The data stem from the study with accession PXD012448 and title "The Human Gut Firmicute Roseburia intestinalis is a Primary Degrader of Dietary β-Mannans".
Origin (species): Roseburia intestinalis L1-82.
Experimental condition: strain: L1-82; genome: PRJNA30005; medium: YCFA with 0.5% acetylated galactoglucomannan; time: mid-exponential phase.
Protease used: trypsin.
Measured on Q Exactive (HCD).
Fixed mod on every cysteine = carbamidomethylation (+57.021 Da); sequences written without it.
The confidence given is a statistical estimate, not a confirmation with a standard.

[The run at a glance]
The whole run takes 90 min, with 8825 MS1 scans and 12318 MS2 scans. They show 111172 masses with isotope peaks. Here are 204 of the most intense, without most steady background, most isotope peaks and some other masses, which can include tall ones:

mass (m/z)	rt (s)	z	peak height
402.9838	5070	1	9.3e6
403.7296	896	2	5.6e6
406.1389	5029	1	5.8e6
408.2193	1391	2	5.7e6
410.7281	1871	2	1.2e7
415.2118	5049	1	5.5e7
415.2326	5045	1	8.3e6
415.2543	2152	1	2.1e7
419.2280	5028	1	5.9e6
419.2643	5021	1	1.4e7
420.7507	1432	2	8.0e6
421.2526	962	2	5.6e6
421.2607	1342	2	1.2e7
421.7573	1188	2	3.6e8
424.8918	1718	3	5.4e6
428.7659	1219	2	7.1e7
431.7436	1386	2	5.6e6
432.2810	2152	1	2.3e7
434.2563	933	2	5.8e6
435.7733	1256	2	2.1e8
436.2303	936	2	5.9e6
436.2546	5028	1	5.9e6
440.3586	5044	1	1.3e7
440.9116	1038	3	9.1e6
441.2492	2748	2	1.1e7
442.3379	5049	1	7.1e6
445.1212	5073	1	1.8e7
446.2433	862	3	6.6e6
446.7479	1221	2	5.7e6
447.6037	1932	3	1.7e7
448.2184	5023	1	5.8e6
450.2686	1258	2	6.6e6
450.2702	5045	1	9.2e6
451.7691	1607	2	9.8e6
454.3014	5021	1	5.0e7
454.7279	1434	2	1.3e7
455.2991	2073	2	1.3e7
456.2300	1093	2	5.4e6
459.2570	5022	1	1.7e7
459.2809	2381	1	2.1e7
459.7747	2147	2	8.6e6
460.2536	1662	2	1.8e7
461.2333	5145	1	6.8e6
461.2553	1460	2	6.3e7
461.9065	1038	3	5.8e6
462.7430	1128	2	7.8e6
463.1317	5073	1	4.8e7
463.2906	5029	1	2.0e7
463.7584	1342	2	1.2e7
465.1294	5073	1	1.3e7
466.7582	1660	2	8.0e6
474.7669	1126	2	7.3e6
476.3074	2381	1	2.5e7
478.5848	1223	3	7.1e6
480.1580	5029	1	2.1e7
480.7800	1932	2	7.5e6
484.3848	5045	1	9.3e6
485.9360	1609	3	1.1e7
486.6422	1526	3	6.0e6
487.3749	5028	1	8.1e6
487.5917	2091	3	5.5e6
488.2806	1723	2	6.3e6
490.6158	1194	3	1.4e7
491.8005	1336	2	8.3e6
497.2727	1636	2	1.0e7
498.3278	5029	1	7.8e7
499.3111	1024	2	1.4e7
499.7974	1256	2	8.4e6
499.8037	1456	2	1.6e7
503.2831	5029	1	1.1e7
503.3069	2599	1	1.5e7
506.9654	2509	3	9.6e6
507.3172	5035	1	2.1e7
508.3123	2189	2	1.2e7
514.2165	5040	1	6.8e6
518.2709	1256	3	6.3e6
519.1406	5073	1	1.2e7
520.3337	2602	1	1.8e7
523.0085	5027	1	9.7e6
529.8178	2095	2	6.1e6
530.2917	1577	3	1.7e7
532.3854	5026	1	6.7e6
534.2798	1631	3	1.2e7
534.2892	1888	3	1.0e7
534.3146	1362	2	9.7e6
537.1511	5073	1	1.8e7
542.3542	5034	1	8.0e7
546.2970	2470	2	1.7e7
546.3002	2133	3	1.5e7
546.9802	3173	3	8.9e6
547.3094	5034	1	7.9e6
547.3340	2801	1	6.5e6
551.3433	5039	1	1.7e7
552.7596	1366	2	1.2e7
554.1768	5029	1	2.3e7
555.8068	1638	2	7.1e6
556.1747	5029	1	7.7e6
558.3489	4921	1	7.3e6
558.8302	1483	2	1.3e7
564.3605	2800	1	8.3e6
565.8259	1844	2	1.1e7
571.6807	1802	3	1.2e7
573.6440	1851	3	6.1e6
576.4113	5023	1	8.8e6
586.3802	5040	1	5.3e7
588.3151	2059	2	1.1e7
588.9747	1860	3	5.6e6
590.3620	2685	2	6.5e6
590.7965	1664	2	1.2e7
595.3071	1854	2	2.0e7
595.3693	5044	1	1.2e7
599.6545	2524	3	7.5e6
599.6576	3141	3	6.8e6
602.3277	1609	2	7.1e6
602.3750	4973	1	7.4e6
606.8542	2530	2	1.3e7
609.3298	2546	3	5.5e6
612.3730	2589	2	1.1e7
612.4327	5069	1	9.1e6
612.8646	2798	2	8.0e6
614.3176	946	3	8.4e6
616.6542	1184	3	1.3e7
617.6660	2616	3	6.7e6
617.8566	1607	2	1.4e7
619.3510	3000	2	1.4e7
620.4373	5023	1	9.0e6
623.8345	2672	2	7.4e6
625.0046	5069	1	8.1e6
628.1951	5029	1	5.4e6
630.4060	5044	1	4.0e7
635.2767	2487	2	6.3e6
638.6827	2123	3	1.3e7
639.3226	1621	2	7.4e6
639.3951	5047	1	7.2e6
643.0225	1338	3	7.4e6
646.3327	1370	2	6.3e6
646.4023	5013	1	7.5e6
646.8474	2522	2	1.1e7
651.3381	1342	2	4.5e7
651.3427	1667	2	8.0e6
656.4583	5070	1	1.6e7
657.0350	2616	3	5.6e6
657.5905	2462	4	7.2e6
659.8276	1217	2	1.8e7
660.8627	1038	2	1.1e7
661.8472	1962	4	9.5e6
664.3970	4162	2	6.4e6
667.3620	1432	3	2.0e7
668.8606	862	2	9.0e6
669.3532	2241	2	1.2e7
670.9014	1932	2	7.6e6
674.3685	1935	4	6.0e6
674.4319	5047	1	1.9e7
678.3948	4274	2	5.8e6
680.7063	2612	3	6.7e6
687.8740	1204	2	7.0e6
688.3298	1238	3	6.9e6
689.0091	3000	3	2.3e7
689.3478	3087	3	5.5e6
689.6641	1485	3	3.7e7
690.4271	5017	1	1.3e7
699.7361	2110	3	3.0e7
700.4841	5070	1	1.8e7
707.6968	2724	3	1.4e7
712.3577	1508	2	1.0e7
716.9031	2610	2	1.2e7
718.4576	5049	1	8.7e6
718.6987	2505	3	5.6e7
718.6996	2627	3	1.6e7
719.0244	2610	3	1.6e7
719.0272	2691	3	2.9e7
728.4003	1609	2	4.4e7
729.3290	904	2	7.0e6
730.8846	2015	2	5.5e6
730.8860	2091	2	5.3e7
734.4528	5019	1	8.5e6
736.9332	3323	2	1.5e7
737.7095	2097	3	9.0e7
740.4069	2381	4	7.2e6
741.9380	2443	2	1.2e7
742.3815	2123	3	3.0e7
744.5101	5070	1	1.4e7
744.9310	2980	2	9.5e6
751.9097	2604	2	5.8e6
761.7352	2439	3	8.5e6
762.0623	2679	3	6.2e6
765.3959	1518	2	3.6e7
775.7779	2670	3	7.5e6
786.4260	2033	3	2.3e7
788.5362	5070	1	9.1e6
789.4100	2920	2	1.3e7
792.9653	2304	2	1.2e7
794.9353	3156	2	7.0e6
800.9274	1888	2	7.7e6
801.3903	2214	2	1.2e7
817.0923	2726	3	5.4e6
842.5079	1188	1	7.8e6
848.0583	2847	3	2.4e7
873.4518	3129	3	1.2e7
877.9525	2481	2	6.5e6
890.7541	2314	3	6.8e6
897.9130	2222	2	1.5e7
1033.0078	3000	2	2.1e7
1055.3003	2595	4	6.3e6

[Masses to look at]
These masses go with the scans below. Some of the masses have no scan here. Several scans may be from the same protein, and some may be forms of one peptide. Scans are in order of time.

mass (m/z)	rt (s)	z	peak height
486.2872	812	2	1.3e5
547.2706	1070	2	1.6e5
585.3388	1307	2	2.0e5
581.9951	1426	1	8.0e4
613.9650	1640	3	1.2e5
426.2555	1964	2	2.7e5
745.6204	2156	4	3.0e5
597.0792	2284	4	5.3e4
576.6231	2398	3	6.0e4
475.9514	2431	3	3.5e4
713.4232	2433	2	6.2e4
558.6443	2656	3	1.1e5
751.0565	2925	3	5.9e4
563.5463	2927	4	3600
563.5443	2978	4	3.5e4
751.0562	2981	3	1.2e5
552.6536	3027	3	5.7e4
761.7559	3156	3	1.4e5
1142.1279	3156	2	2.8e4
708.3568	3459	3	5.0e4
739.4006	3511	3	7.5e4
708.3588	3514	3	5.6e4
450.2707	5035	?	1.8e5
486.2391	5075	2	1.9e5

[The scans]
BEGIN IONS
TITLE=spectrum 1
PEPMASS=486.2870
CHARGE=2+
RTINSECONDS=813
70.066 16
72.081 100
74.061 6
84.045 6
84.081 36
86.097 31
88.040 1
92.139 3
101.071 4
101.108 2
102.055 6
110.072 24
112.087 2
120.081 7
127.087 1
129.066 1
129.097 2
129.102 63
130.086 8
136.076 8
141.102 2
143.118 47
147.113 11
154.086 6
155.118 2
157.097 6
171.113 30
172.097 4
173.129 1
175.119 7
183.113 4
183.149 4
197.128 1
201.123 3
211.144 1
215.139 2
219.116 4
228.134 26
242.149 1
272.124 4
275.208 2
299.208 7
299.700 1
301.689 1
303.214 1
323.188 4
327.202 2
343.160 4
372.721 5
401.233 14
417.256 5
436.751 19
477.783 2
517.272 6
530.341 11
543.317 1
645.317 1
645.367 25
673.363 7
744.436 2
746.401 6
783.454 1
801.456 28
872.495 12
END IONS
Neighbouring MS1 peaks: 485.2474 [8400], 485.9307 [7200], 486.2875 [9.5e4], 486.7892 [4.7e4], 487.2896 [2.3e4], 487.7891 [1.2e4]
Potential peptides:
- VAGVDINRK (99%)
From: Large ribosomal subunit protein bL20 (rplT, C7GFZ9)
Annotated peaks: 72.081: V immonium, 84.081: K-NH3 immonium, 86.097: L/I immonium, 88.040: D immonium, 101.071: int(AG-CO), 101.108: K immonium, 112.087: R-NH3 immonium, 129.066: int(AG), 129.102: y1-H2O, 130.086: y1-NH3, 143.118: a2, 147.113: y1, 157.097: int(GV), 171.113: b2, 228.134: b3, 272.124: int(GVD), 299.208: a4, 303.214: y2, 323.188: y5^2, 327.202: b4, 343.160: int(DIN), 372.721: y6^2, 401.233: y7^2, 417.256: y3, 436.751: y8^2, 530.341: y4, 645.367: y5, 744.436: y6, 783.454: y7-H2O, 801.456: y7, 872.495: y8

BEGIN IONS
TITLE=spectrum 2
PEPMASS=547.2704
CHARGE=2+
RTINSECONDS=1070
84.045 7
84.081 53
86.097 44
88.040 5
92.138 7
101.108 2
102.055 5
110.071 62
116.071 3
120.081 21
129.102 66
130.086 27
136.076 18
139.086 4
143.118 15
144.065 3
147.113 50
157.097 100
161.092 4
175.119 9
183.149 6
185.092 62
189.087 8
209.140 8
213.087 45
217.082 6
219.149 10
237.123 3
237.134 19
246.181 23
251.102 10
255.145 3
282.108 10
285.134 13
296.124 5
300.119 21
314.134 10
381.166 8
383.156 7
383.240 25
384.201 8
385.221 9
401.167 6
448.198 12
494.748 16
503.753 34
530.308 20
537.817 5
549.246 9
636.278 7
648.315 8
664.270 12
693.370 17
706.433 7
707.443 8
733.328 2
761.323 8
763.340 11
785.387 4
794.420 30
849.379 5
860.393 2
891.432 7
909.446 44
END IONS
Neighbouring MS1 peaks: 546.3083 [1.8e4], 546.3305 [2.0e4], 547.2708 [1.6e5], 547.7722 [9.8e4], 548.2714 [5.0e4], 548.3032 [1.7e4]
Potential peptides:
- SPDTYFHVK (99%)
From: IgA Peptidase M64 (ROSINTL182_09065, C7GGJ7)
Annotated peaks: 84.081: K-NH3 immonium, 88.040: D immonium, 101.108: K immonium, 110.071: H immonium, 120.081: F immonium, 129.102: y1-H2O, 130.086: y1-NH3, 136.076: Y immonium, 147.113: y1, 157.097: a2, 185.092: b2, 189.087: int(DT-CO), 209.140: int(HV-CO), 213.087: int(PD), 217.082: int(DT), 237.134: int(HV), 246.181: y2, 282.108: b3-H2O, 285.134: int(FH), 296.124: int(PDT-H2O), 300.119: b3, 314.134: int(PDT), 383.156: b4-H2O, 383.240: y3, 384.201: int(FHV), 401.167: b4, 448.198: int(YFH), 494.748: y8-H2O^2, 503.753: y8^2, 530.308: y4, 549.246: int(TYFH), 693.370: y5, 761.323: int(PDTYFH), 794.420: y6, 891.432: y7-H2O, 909.446: y7

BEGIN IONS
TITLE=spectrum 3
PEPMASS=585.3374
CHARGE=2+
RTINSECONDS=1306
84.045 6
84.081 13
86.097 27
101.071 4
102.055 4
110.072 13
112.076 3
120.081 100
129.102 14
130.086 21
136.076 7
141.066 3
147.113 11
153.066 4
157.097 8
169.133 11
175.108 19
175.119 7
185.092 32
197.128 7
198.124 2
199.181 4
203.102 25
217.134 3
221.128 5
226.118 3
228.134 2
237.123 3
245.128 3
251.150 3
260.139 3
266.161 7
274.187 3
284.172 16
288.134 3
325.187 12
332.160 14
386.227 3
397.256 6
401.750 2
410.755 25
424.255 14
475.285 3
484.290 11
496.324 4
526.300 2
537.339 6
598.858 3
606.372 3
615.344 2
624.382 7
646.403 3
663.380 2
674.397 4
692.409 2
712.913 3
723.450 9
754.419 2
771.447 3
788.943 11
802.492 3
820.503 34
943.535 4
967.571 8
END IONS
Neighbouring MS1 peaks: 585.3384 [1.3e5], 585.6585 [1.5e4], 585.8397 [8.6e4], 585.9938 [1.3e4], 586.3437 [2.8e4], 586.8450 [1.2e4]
Potential peptides:
- TTFPVQVIHK (99%)
From: IgA Peptidase M64 (ROSINTL182_09065, C7GGJ7)
Annotated peaks: 84.045: Q-NH3 immonium, 84.081: K-NH3 immonium, 86.097: L/I immonium, 101.071: Q immonium, 110.072: H immonium, 120.081: F immonium, 129.102: y1-H2O, 130.086: y1-NH3, 147.113: y1, 169.133: int(PV-CO), 175.108: a2, 185.092: b2-H2O, 197.128: int(PV), 203.102: b2, 217.134: int(FP-CO), 228.134: int(VQ), 245.128: int(FP), 251.150: int(IH), 266.161: y2-H2O, 284.172: y2, 325.187: int(PVQ), 332.160: b3-H2O, 397.256: y3, 410.755: y7^2, 424.255: int(PVQV), 484.290: y8^2, 496.324: y4, 526.300: y9-NH3^2, 537.339: int(PVQVI), 624.382: y5, 674.397: int(PVQVIH), 723.450: y6, 820.503: y7, 967.571: y8

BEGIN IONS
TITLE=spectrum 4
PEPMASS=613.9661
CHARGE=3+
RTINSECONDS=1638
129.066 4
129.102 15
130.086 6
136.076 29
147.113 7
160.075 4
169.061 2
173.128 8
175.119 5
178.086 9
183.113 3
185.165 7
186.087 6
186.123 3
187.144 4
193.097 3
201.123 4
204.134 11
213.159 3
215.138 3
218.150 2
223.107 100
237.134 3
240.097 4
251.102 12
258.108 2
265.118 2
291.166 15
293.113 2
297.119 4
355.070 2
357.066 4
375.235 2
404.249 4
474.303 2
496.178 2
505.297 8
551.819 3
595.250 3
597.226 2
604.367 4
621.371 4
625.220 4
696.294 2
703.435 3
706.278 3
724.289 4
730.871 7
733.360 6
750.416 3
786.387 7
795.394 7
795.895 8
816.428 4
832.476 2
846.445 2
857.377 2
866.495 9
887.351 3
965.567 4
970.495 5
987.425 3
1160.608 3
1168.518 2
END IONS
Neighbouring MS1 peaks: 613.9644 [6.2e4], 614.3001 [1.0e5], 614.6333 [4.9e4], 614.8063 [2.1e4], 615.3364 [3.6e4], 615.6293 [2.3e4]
Potential peptides:
- SYEGDADHVYVVTLSGK (99%)
From: EDD domain protein, DegV family (RIL182_01249, C7GDS7)
Annotated peaks: 129.102: y1-H2O, 130.086: y1-NH3, 136.076: Y immonium, 147.113: y1, 173.128: int(VT-CO), 183.113: int(VT-H2O), 186.123: y2-H2O, 187.144: int(TL-CO), 201.123: int(VT), 204.134: y2, 215.138: int(TL), 223.107: a2, 237.134: int(HV), 251.102: b2, 265.118: int(YE-CO), 291.166: y3, 293.113: int(YE), 404.249: y4, 505.297: y5, 551.819: y10^2, 604.367: y6, 703.435: y7, 730.871: y14^2, 786.387: y15-H2O^2, 795.394: y15^2, 795.895: y15^2 iso1, 866.495: y8, 965.567: y9

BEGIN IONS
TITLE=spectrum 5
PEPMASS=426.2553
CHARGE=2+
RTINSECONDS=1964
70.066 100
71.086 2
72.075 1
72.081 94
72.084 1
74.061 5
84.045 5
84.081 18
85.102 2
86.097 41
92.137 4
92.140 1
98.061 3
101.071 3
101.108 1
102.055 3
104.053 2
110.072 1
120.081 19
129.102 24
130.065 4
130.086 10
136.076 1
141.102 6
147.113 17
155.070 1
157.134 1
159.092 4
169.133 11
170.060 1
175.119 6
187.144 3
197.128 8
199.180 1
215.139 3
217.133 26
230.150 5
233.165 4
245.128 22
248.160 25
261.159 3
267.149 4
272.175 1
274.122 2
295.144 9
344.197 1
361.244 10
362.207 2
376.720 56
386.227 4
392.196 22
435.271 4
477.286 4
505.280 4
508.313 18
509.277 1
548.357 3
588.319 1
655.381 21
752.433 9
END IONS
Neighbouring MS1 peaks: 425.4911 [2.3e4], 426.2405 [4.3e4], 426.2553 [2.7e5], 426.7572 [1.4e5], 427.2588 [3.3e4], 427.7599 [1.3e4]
Potential peptides:
- VPFFITK (99%)
From: RNA methyltransferase, TrmH family (RIL182_01124, C7G6D1)
Annotated peaks: 70.066: P immonium, 72.081: V immonium, 74.061: T immonium, 84.081: K-NH3 immonium, 86.097: L/I immonium, 101.108: K immonium, 120.081: F immonium, 129.102: y1-H2O, 130.086: y1-NH3, 147.113: y1, 169.133: a2, 187.144: int(IT-CO), 197.128: b2, 215.139: int(IT), 217.133: int(PF-CO), 230.150: y2-H2O, 233.165: int(FI-CO), 245.128: int(PF), 248.160: y2, 261.159: int(FI), 267.149: int(FF-CO), 295.144: int(FF), 344.197: b3, 361.244: y3, 362.207: int(FIT), 376.720: y6^2, 392.196: int(PFF), 505.280: int(PFFI), 508.313: y4, 509.277: int(FFIT), 655.381: y5, 752.433: y6

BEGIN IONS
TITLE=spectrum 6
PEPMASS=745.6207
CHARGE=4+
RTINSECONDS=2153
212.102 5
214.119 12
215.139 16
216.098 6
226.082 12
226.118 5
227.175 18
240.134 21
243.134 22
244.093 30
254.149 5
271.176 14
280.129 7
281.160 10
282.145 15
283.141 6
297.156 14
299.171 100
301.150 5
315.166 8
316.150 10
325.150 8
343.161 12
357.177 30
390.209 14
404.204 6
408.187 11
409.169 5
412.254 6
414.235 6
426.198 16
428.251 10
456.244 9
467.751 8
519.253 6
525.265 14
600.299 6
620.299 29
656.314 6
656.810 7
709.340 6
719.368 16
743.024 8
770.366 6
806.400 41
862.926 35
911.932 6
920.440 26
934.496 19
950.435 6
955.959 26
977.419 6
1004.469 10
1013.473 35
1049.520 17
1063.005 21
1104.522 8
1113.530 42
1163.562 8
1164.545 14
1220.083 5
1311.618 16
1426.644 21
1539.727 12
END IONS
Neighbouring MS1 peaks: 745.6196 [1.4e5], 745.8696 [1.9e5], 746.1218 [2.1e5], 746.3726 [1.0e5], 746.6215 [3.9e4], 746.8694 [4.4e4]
Potential peptides: no reliable match

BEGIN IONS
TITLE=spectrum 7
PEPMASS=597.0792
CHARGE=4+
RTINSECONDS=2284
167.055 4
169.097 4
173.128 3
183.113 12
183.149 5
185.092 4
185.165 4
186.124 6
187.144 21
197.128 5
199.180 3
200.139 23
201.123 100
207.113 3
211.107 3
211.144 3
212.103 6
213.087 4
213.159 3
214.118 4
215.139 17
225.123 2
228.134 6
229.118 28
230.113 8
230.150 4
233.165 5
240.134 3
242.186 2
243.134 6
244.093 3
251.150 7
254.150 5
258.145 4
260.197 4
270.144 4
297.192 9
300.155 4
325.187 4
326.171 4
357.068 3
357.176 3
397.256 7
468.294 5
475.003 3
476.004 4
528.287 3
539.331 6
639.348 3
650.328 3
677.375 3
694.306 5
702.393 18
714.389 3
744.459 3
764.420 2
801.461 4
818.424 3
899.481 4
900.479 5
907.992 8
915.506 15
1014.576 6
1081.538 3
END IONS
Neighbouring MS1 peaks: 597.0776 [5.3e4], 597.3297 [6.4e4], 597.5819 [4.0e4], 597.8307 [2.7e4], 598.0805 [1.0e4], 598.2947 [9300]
Potential peptides:
- DLAGTISSLKEQQVNVYAAHLK (99%)
From: RNA methyltransferase, TrmH family (RIL182_01124, C7G6D1)
Annotated peaks: 186.124: int(VN-CO), 187.144: int(TI-CO), 197.128: int(TI-H2O), 200.139: int(QV-CO), 201.123: a2, 211.107: b2-H2O, 212.103: int(AGT-H2O), 214.118: int(VN), 215.139: int(TI), 228.134: int(QV), 229.118: b2, 230.113: int(AGT), 230.150: int(KE-CO), 240.134: int(KE-H2O), 242.186: y2-H2O, 251.150: int(HL), 258.145: int(KE), 260.197: y2, 300.155: b3, 357.176: b4, 397.256: y3, 468.294: y4, 539.331: y5, 702.393: y6, 764.420: y13^2, 801.461: y7, 899.481: y16-NH3^2, 907.992: y16^2, 915.506: y8, 1014.576: y9

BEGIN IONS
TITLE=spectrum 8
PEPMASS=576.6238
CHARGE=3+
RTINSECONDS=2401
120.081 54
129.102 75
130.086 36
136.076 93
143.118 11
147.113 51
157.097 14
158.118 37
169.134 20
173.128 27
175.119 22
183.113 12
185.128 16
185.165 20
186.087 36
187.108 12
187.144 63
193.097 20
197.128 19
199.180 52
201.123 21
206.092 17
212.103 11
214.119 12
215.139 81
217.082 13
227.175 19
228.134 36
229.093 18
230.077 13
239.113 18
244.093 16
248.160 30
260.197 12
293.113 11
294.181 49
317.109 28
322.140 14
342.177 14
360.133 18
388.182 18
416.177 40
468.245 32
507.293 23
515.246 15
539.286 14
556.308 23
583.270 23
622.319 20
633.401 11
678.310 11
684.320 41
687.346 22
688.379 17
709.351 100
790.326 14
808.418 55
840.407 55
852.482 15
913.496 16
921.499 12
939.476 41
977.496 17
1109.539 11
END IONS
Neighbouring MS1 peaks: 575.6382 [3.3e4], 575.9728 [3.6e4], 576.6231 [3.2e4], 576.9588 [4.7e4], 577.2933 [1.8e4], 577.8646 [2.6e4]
Potential peptides:
- LNETGYEIVSDNVFK (99%)
From: RNA methyltransferase, TrmH family (RIL182_01124, C7G6D1)
Annotated peaks: 120.081: F immonium, 129.102: y1-H2O, 130.086: y1-NH3, 136.076: Y immonium, 147.113: y1, 197.128: y3^2, 228.134: b2, 294.181: y2, 317.109: int(SDN), 322.140: int(TGY), 416.177: int(VSDN), 507.293: y4, 515.246: b5, 622.319: y5, 678.310: b6, 709.351: y6, 790.326: b7-NH3, 808.418: y7, 921.499: y8

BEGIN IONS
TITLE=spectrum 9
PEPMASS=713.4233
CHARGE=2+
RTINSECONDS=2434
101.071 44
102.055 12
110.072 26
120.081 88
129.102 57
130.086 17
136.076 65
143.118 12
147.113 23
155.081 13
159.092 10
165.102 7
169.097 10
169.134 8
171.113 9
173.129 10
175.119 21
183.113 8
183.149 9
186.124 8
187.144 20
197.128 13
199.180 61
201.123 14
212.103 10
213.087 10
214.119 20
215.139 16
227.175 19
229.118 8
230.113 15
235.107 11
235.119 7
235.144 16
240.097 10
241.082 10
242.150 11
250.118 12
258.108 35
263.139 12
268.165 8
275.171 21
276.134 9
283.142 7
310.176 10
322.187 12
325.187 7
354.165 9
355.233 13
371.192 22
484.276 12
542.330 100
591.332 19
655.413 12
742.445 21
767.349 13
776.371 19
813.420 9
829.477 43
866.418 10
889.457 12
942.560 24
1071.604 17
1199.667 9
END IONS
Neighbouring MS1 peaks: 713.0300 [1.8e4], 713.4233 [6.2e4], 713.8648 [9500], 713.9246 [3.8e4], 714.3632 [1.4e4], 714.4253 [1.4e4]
Potential peptides:
- LIQELSSLPGIGAK (99%)
From: Recombination protein RecR (recR, C7GFA4)
Annotated peaks: 101.071: Q immonium, 102.055: E immonium, 129.102: y1-H2O, 130.086: y1-NH3, 147.113: y1, 199.180: a2, 201.123: y2-NH3, 227.175: b2, 242.150: int(IGA), 268.165: int(LPG), 275.171: y3, 325.187: int(PGIG), 355.233: b3, 371.192: int(IQE), 484.276: b4, 542.330: y6, 591.332: y12-H2O^2, 655.413: y7, 742.445: y8, 829.477: y9, 942.560: y10, 1071.604: y11, 1199.667: y12

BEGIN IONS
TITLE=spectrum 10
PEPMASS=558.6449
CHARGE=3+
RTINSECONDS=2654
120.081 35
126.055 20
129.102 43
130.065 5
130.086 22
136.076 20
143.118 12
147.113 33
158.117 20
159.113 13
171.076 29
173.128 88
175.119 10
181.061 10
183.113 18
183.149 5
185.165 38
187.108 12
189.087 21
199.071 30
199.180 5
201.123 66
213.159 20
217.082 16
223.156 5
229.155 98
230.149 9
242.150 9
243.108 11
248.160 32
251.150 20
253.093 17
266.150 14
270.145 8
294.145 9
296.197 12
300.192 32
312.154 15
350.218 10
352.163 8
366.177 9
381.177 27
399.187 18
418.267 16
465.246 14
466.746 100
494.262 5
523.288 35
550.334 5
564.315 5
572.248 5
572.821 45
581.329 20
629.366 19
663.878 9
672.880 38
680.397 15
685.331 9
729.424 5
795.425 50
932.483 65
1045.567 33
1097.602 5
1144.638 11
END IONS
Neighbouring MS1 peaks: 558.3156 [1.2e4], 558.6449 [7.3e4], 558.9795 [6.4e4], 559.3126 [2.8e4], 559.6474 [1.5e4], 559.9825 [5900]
Potential peptides:
- ESLSIVLHDVYGLTK (99%)
From: IgA Peptidase M64 (ROSINTL182_09065, C7GGJ7)
Annotated peaks: 129.102: y1-H2O, 130.086: y1-NH3, 136.076: Y immonium, 147.113: y1, 185.165: int(IV-CO), 189.087: a2, 199.071: b2-H2O, 201.123: y4-NH3^2, 213.159: int(IV), 217.082: b2, 223.156: int(LH-CO), 230.149: y2-H2O, 248.160: y2, 251.150: int(LH), 253.093: int(HD), 300.192: int(SIV), 312.154: b3-H2O, 350.218: int(VLH), 352.163: int(HDV), 366.177: int(LHD), 399.187: b4-H2O, 418.267: y4, 465.246: int(VLHD), 466.746: y8^2, 523.288: y9^2, 572.821: y10^2, 581.329: y5, 629.366: y11^2, 663.878: y12-H2O^2, 672.880: y12^2, 680.397: y6, 729.424: y13^2, 795.425: y7, 932.483: y8, 1045.567: y9, 1144.638: y10

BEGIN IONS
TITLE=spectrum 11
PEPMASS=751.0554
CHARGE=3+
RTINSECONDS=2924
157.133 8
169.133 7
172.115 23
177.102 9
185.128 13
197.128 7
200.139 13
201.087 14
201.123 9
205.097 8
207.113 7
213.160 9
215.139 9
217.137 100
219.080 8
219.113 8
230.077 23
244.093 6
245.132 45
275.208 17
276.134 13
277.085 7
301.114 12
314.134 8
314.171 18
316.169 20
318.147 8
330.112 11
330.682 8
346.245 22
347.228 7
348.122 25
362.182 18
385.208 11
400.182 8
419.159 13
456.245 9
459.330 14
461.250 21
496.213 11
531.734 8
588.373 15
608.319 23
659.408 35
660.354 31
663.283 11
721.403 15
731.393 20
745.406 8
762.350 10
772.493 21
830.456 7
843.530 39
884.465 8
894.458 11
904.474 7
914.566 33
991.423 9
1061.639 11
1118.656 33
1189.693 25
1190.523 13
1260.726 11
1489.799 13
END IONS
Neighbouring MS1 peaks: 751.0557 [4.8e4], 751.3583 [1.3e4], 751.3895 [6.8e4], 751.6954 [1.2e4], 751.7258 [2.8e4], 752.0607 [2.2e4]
Potential peptides:
- MLAEM[Oxidation]AVNDAAGFAALAEIAKK (99%)
From: Large ribosomal subunit protein bL20 (rplT, C7GFZ9)
Annotated peaks: 157.133: int(LA-CO), 177.102: int(GF-CO), 185.128: int(LA), 200.139: int(AK), 201.087: int(AE), 205.097: int(GF), 217.137: a2, 219.080: int(M[Oxidation]A), 219.113: int(FA), 230.077: int(ND), 245.132: b2, 275.208: y2, 276.134: int(AGF), 277.085: int(EM[Oxidation]), 301.114: int(NDA), 314.171: int(LAE), 316.169: b3, 318.147: int(M[Oxidation]AV), 330.112: int(AEM[Oxidation]-H2O), 346.245: y3, 348.122: int(AEM[Oxidation]), 385.208: int(ALAE), 400.182: int(AVND), 419.159: int(AEM[Oxidation]A), 459.330: y4, 588.373: y5, 659.408: y6, 663.283: b6, 745.406: y15^2, 762.350: b7, 772.493: y7, 830.456: y17^2, 843.530: y8, 914.566: y9, 991.423: b9, 1061.639: y10, 1118.656: y11, 1189.693: y12, 1190.523: b12, 1260.726: y13, 1489.799: y15

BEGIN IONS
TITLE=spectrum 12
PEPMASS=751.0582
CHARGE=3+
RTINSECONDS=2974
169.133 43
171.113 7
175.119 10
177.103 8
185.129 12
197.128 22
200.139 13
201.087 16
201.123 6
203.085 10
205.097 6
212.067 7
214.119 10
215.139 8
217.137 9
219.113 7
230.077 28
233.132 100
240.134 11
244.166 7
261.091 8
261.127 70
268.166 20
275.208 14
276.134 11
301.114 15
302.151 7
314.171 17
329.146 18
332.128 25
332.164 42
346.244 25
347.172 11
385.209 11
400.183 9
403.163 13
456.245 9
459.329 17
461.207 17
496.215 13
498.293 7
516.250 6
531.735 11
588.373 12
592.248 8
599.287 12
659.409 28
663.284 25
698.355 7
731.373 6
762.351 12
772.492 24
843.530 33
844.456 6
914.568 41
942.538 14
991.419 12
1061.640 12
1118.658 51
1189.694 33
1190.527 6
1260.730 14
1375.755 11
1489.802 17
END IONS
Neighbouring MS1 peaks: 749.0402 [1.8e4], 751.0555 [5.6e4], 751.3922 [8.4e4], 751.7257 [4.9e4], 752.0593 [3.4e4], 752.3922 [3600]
Same precursor as scan 11. A modification may sit on another residue here, which would move the fragments between the two sites. The peaks in common include that scan's y7, y8, y9, y10, y11, y12, y13 and y15.
Potential peptides:
- M[Oxidation]LAEMAVNDAAGFAALAEIAKK (99%)
From: Large ribosomal subunit protein bL20 (rplT, C7GFZ9)
Annotated peaks: 171.113: int(AV), 177.103: int(GF-CO), 185.129: int(LA), 197.128: b2-CH4SO, 200.139: int(AK), 201.087: int(AE), 203.085: int(MA), 205.097: int(GF), 214.119: int(VN), 219.113: int(FA), 230.077: int(ND), 233.132: a2, 261.091: int(EM), 261.127: b2, 268.166: b3-CH4SO, 275.208: y2, 276.134: int(AGF), 301.114: int(NDA), 302.151: int(MAV), 314.171: int(LAE), 329.146: int(VND), 332.128: int(AEM), 332.164: b3, 346.244: y3, 347.172: int(AAGF), 385.209: int(ALAE), 400.183: int(AVND), 403.163: int(AEMA), 459.329: y4, 461.207: b4, 588.373: y5, 592.248: b5, 599.287: b6-CH4SO, 659.409: y6, 663.284: b6, 698.355: b7-CH4SO, 762.351: b7, 772.492: y7, 843.530: y8, 914.568: y9, 991.419: b9, 1061.640: y10, 1118.658: y11, 1189.694: y12, 1190.527: b12, 1260.730: y13, 1375.755: y14, 1489.802: y15

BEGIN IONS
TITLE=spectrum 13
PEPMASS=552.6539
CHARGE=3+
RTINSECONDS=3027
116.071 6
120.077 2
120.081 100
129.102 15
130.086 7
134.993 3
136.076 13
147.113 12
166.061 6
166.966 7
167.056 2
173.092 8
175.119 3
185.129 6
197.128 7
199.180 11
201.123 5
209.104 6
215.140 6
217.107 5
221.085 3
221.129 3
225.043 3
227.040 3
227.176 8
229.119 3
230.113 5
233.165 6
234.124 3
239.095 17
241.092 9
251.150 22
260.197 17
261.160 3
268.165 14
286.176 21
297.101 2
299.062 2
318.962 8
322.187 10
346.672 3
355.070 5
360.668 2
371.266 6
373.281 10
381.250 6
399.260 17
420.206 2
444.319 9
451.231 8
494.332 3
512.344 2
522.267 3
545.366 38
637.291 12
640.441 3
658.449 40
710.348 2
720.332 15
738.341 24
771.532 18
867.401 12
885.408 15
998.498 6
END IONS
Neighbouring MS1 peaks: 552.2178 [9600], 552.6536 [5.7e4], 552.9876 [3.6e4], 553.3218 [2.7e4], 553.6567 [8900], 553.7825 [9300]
Potential peptides:
- IHAEADTFLLTALLK (99%)
From: Gp5/Type VI secretion system Vgr protein OB-fold domain-containing protein (RIL182_02774, C7GED6)
Annotated peaks: 120.081: F immonium, 129.102: y1-H2O, 130.086: y1-NH3, 147.113: y1, 173.092: int(TA), 185.129: int(AL), 197.128: int(LT-H2O), 199.180: int(LL-CO), 209.104: int(HA), 215.140: int(LT), 227.176: int(LL), 233.165: int(FL-CO), 251.150: b2, 260.197: y2, 261.160: int(FL), 268.165: int(LTA-H2O), 286.176: int(LTA), 322.187: b3, 360.668: b7-H2O^2, 373.281: y3, 399.260: int(LLTA), 444.319: y4, 451.231: b4, 522.267: b5, 545.366: y5, 637.291: b6, 640.441: y6-H2O, 658.449: y6, 710.348: a7, 720.332: b7-H2O, 738.341: b7, 771.532: y7, 867.401: b8-H2O, 885.408: b8, 998.498: b9

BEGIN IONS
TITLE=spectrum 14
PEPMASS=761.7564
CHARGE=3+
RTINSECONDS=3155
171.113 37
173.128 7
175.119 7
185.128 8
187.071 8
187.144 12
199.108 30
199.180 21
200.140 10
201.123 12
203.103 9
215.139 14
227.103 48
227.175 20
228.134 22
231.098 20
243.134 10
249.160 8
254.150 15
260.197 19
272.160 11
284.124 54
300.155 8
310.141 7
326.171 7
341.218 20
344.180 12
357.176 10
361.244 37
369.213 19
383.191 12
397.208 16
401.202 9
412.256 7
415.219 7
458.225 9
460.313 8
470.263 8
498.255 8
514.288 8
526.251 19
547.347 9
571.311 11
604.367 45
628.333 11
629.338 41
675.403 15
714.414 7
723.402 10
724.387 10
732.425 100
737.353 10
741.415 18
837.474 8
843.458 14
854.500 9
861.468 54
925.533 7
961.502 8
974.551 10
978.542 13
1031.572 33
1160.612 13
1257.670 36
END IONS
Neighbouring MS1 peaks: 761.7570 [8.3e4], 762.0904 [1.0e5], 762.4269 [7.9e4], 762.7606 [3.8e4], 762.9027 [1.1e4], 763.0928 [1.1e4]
Potential peptides:
- AVTELNLLATPEGLEGAGSVTLK (99%)
From: IgA Peptidase M64 (ROSINTL182_09065, C7GGJ7)
Annotated peaks: 171.113: b2, 173.128: int(VT-CO), 185.128: int(LA), 187.071: int(EG), 187.144: int(TL-CO), 199.108: int(TP), 199.180: int(LL-CO), 200.140: int(LN-CO), 201.123: int(VT), 203.103: int(TE-CO), 215.139: int(TL), 227.103: int(PE), 227.175: int(LL), 228.134: int(LN), 231.098: int(TE), 243.134: int(EL), 254.150: b3-H2O, 260.197: y2, 272.160: b3, 284.124: int(PEG), 300.155: int(EGL), 326.171: int(TEL-H2O), 341.218: int(LNL), 344.180: int(TEL), 357.176: int(ELN), 361.244: y3, 383.191: b4-H2O, 397.208: int(PEGL), 401.202: b4, 412.256: int(NLLA), 458.225: int(TELN), 460.313: y4, 470.263: int(ELNL), 514.288: b5, 526.251: int(PEGLE), 547.347: y5, 604.367: y6, 628.333: b6, 629.338: y13^2, 675.403: y7, 714.414: y8-H2O, 723.402: b7-H2O, 724.387: b7-NH3, 732.425: y8, 741.415: b7, 837.474: b8-NH3, 843.458: y9-H2O, 854.500: b8, 861.468: y9, 925.533: b9, 974.551: y10, 1031.572: y11, 1160.612: y12, 1257.670: y13

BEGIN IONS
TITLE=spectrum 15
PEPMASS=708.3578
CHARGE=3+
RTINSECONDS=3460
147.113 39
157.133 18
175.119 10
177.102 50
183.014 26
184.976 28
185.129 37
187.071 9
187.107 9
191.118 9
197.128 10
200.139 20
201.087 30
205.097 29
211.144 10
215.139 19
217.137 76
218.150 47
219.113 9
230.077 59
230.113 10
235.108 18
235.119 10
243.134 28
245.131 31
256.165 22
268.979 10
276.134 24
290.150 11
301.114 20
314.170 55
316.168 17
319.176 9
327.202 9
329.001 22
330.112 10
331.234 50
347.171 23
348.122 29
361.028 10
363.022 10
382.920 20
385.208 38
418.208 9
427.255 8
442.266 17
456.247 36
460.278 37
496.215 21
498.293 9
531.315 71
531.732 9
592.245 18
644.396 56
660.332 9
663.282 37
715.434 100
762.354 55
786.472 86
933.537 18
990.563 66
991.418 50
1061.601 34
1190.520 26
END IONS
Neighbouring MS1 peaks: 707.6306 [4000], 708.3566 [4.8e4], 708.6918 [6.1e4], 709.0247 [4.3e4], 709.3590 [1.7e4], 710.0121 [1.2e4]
Compared with scan 11, the neutral mass is about 128.09 Da lighter. Recurring here: scan 11's b2, b3, b6, b7, b9 and b12. Moved by the same mass: scan 11's y2 to 147.113 (y1 here), y3 to 218.150 (y2 here), y4 to 331.234 (y3 here), y5 to 460.278 (y4 here), y6 to 531.315 (y5 here).
Potential peptides:
- MLAEM[Oxidation]AVNDAAGFAALAEIAK (99%)
From: Large ribosomal subunit protein bL20 (rplT, C7GFZ9)
Annotated peaks: 147.113: y1, 157.133: int(LA-CO), 177.102: int(GF-CO), 185.129: int(LA), 187.071: int(DA), 191.118: int(FA-CO), 200.139: y2-H2O, 201.087: int(AE), 205.097: int(GF), 215.139: int(EI-CO), 217.137: a2, 218.150: y2, 219.113: int(FA), 230.077: int(ND), 243.134: int(EI), 245.131: b2, 256.165: int(AAL), 276.134: int(AGF), 290.150: int(FAA), 301.114: int(NDA), 314.170: int(LAE), 316.168: b3, 327.202: int(AALA), 330.112: int(AEM[Oxidation]-H2O), 331.234: y3, 347.171: int(AAGF), 348.122: int(AEM[Oxidation]), 385.208: int(ALAE), 427.255: int(LAEI), 442.266: y4-H2O, 460.278: y4, 531.315: y5, 592.245: b5, 644.396: y6, 663.282: b6, 715.434: y7, 762.354: b7, 786.472: y8, 933.537: y9, 990.563: y10, 991.418: b9, 1061.601: y11, 1190.520: b12

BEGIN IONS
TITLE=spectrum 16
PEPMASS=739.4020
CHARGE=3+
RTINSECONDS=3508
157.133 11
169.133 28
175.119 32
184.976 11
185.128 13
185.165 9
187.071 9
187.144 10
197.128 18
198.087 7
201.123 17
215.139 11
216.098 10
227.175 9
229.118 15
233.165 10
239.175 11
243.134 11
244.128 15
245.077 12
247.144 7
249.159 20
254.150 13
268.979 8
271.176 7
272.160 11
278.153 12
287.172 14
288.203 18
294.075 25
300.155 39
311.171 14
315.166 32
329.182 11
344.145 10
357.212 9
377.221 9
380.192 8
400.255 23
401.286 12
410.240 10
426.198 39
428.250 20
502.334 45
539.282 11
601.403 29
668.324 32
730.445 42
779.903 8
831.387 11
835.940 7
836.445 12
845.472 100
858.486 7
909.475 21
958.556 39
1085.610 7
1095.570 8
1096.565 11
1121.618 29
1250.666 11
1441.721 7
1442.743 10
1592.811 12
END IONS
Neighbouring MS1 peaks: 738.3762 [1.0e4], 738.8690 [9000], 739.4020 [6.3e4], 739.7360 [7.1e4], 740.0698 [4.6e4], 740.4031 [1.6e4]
Potential peptides:
- IASGVPVGGDLEYIDEVTLLR (99%)
From: Recombination protein RecR (recR, C7GFA4)
Annotated peaks: 157.133: a2, 169.133: int(VP-CO), 175.119: y1, 185.128: b2, 187.144: int(TL-CO), 197.128: int(VP), 198.087: int(ASG-H2O), 201.123: int(VT), 215.139: int(TL), 216.098: int(ASG), 227.175: int(LL), 229.118: int(DL), 243.134: int(LE), 244.128: int(SGV), 245.077: int(DE), 254.150: b3-H2O, 271.176: y2-NH3, 272.160: b3, 288.203: y2, 311.171: b4-H2O, 315.166: int(ASGV), 329.182: b4, 344.145: int(DEV), 357.212: y6-NH3^2, 400.255: a5, 401.286: y3, 410.240: b5-H2O, 426.198: int(PVGGD), 428.250: b5, 502.334: y4, 539.282: int(PVGGDL), 601.403: y5, 730.445: y6, 845.472: y7, 958.556: y8, 1095.570: b12, 1096.565: b12 iso1, 1121.618: y9, 1250.666: y10, 1592.811: y14

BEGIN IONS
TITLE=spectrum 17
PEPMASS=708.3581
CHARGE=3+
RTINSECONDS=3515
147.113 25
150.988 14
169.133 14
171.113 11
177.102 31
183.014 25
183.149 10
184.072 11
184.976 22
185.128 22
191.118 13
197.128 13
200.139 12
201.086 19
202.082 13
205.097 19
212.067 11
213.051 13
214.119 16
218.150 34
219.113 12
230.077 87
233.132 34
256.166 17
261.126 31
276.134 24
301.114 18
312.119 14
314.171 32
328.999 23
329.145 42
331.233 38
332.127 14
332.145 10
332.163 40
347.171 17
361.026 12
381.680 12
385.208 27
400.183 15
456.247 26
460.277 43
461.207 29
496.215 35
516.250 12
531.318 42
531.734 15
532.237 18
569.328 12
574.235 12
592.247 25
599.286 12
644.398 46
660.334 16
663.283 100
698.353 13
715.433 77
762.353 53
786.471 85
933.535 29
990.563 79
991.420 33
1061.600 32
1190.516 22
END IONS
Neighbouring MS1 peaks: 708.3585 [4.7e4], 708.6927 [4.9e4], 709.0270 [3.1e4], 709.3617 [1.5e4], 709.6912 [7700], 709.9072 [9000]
Same precursor as scan 15. A modification may sit on another residue here, which would move the fragments between the two sites. The peaks in common include that scan's y4, y5, y6, y7, y8, y9, y10 and y11.
Potential peptides:
- M[Oxidation]LAEMAVNDAAGFAALAEIAK (99%)
From: Large ribosomal subunit protein bL20 (rplT, C7GFZ9)
Annotated peaks: 147.113: y1, 171.113: int(AV), 177.102: int(GF-CO), 185.128: int(LA), 191.118: int(FA-CO), 197.128: b2-CH4SO, 200.139: y2-H2O, 201.086: int(AE), 202.082: int(ND-CO), 205.097: int(GF), 214.119: int(VN), 218.150: y2, 219.113: int(FA), 230.077: int(ND), 233.132: a2, 256.166: int(AAL), 261.126: b2, 276.134: int(AGF), 301.114: int(NDA), 314.171: int(LAE), 329.145: int(VND), 331.233: y3, 332.127: int(AEM), 332.163: b3, 347.171: int(AAGF), 385.208: int(ALAE), 400.183: int(AVND), 460.277: y4, 461.207: b4, 531.318: y5, 574.235: b5-H2O, 592.247: b5, 599.286: b6-CH4SO, 644.398: y6, 663.283: b6, 698.353: b7-CH4SO, 715.433: y7, 762.353: b7, 786.471: y8, 933.535: y9, 990.563: y10, 991.420: b9, 1061.600: y11, 1190.516: b12

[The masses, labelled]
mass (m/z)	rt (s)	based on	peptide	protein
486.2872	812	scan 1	VAGVDINRK	rplT
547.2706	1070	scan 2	SPDTYFHVK	IgA Peptidase M64 (C7GGJ7)
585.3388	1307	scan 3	TTFPVQVIHK	IgA Peptidase M64 (C7GGJ7)
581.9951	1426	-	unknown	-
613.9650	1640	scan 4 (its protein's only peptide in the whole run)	SYEGDADHVYVVTLSGK	EDD domain protein, DegV family (C7GDS7) (rests on one peptide)
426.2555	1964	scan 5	VPFFITK	RNA methyltransferase, TrmH family (C7G6D1)
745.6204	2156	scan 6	unknown	-
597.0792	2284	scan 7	DLAGTISSLKEQQVNVYAAHLK	RNA methyltransferase, TrmH family (C7G6D1)
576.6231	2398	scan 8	LNETGYEIVSDNVFK	RNA methyltransferase, TrmH family (C7G6D1)
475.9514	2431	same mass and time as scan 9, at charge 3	LIQELSSLPGIGAK	recR
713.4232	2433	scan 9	LIQELSSLPGIGAK	recR
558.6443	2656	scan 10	ESLSIVLHDVYGLTK	IgA Peptidase M64 (C7GGJ7)
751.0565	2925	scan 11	MLAEM[Oxidation]AVNDAAGFAALAEIAKK	rplT
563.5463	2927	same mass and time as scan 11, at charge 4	MLAEM[Oxidation]AVNDAAGFAALAEIAKK	rplT
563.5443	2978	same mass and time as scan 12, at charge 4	M[Oxidation]LAEMAVNDAAGFAALAEIAKK	rplT
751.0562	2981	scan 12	M[Oxidation]LAEMAVNDAAGFAALAEIAKK	rplT
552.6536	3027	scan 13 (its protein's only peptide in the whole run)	IHAEADTFLLTALLK	Gp5/Type VI secretion system Vgr protein OB-fold domain-containing protein (C7GED6) (rests on one peptide)
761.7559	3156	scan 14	AVTELNLLATPEGLEGAGSVTLK	IgA Peptidase M64 (C7GGJ7)
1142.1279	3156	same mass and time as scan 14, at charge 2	AVTELNLLATPEGLEGAGSVTLK	IgA Peptidase M64 (C7GGJ7)
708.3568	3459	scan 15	MLAEM[Oxidation]AVNDAAGFAALAEIAK	rplT
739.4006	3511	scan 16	IASGVPVGGDLEYIDEVTLLR	recR
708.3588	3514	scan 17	M[Oxidation]LAEMAVNDAAGFAALAEIAK	rplT
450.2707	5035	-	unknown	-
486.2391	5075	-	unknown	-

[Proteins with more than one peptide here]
- Scans 1, 11, 12, 15 and 17: 3 peptides of Large ribosomal subunit protein bL20 (rplT, C7GFZ9). These scans cover residues 85-115 of its 118 residues.
- Scans 2, 3, 10 and 14: 4 peptides of IgA Peptidase M64 (ROSINTL182_09065, C7GGJ7). These scans cover residues 54-63, 133-141, 398-412 and 599-621 of its 933 residues.
- Scans 5, 7 and 8: 3 peptides of RNA methyltransferase, TrmH family (RIL182_01124, C7G6D1). These scans cover residues 87-101 and 186-214 of its 281 residues.
- Scans 9 and 16: 2 peptides of Recombination protein RecR (recR, C7GFA4). These scans cover residues 11-24 and 170-190 of its 198 residues.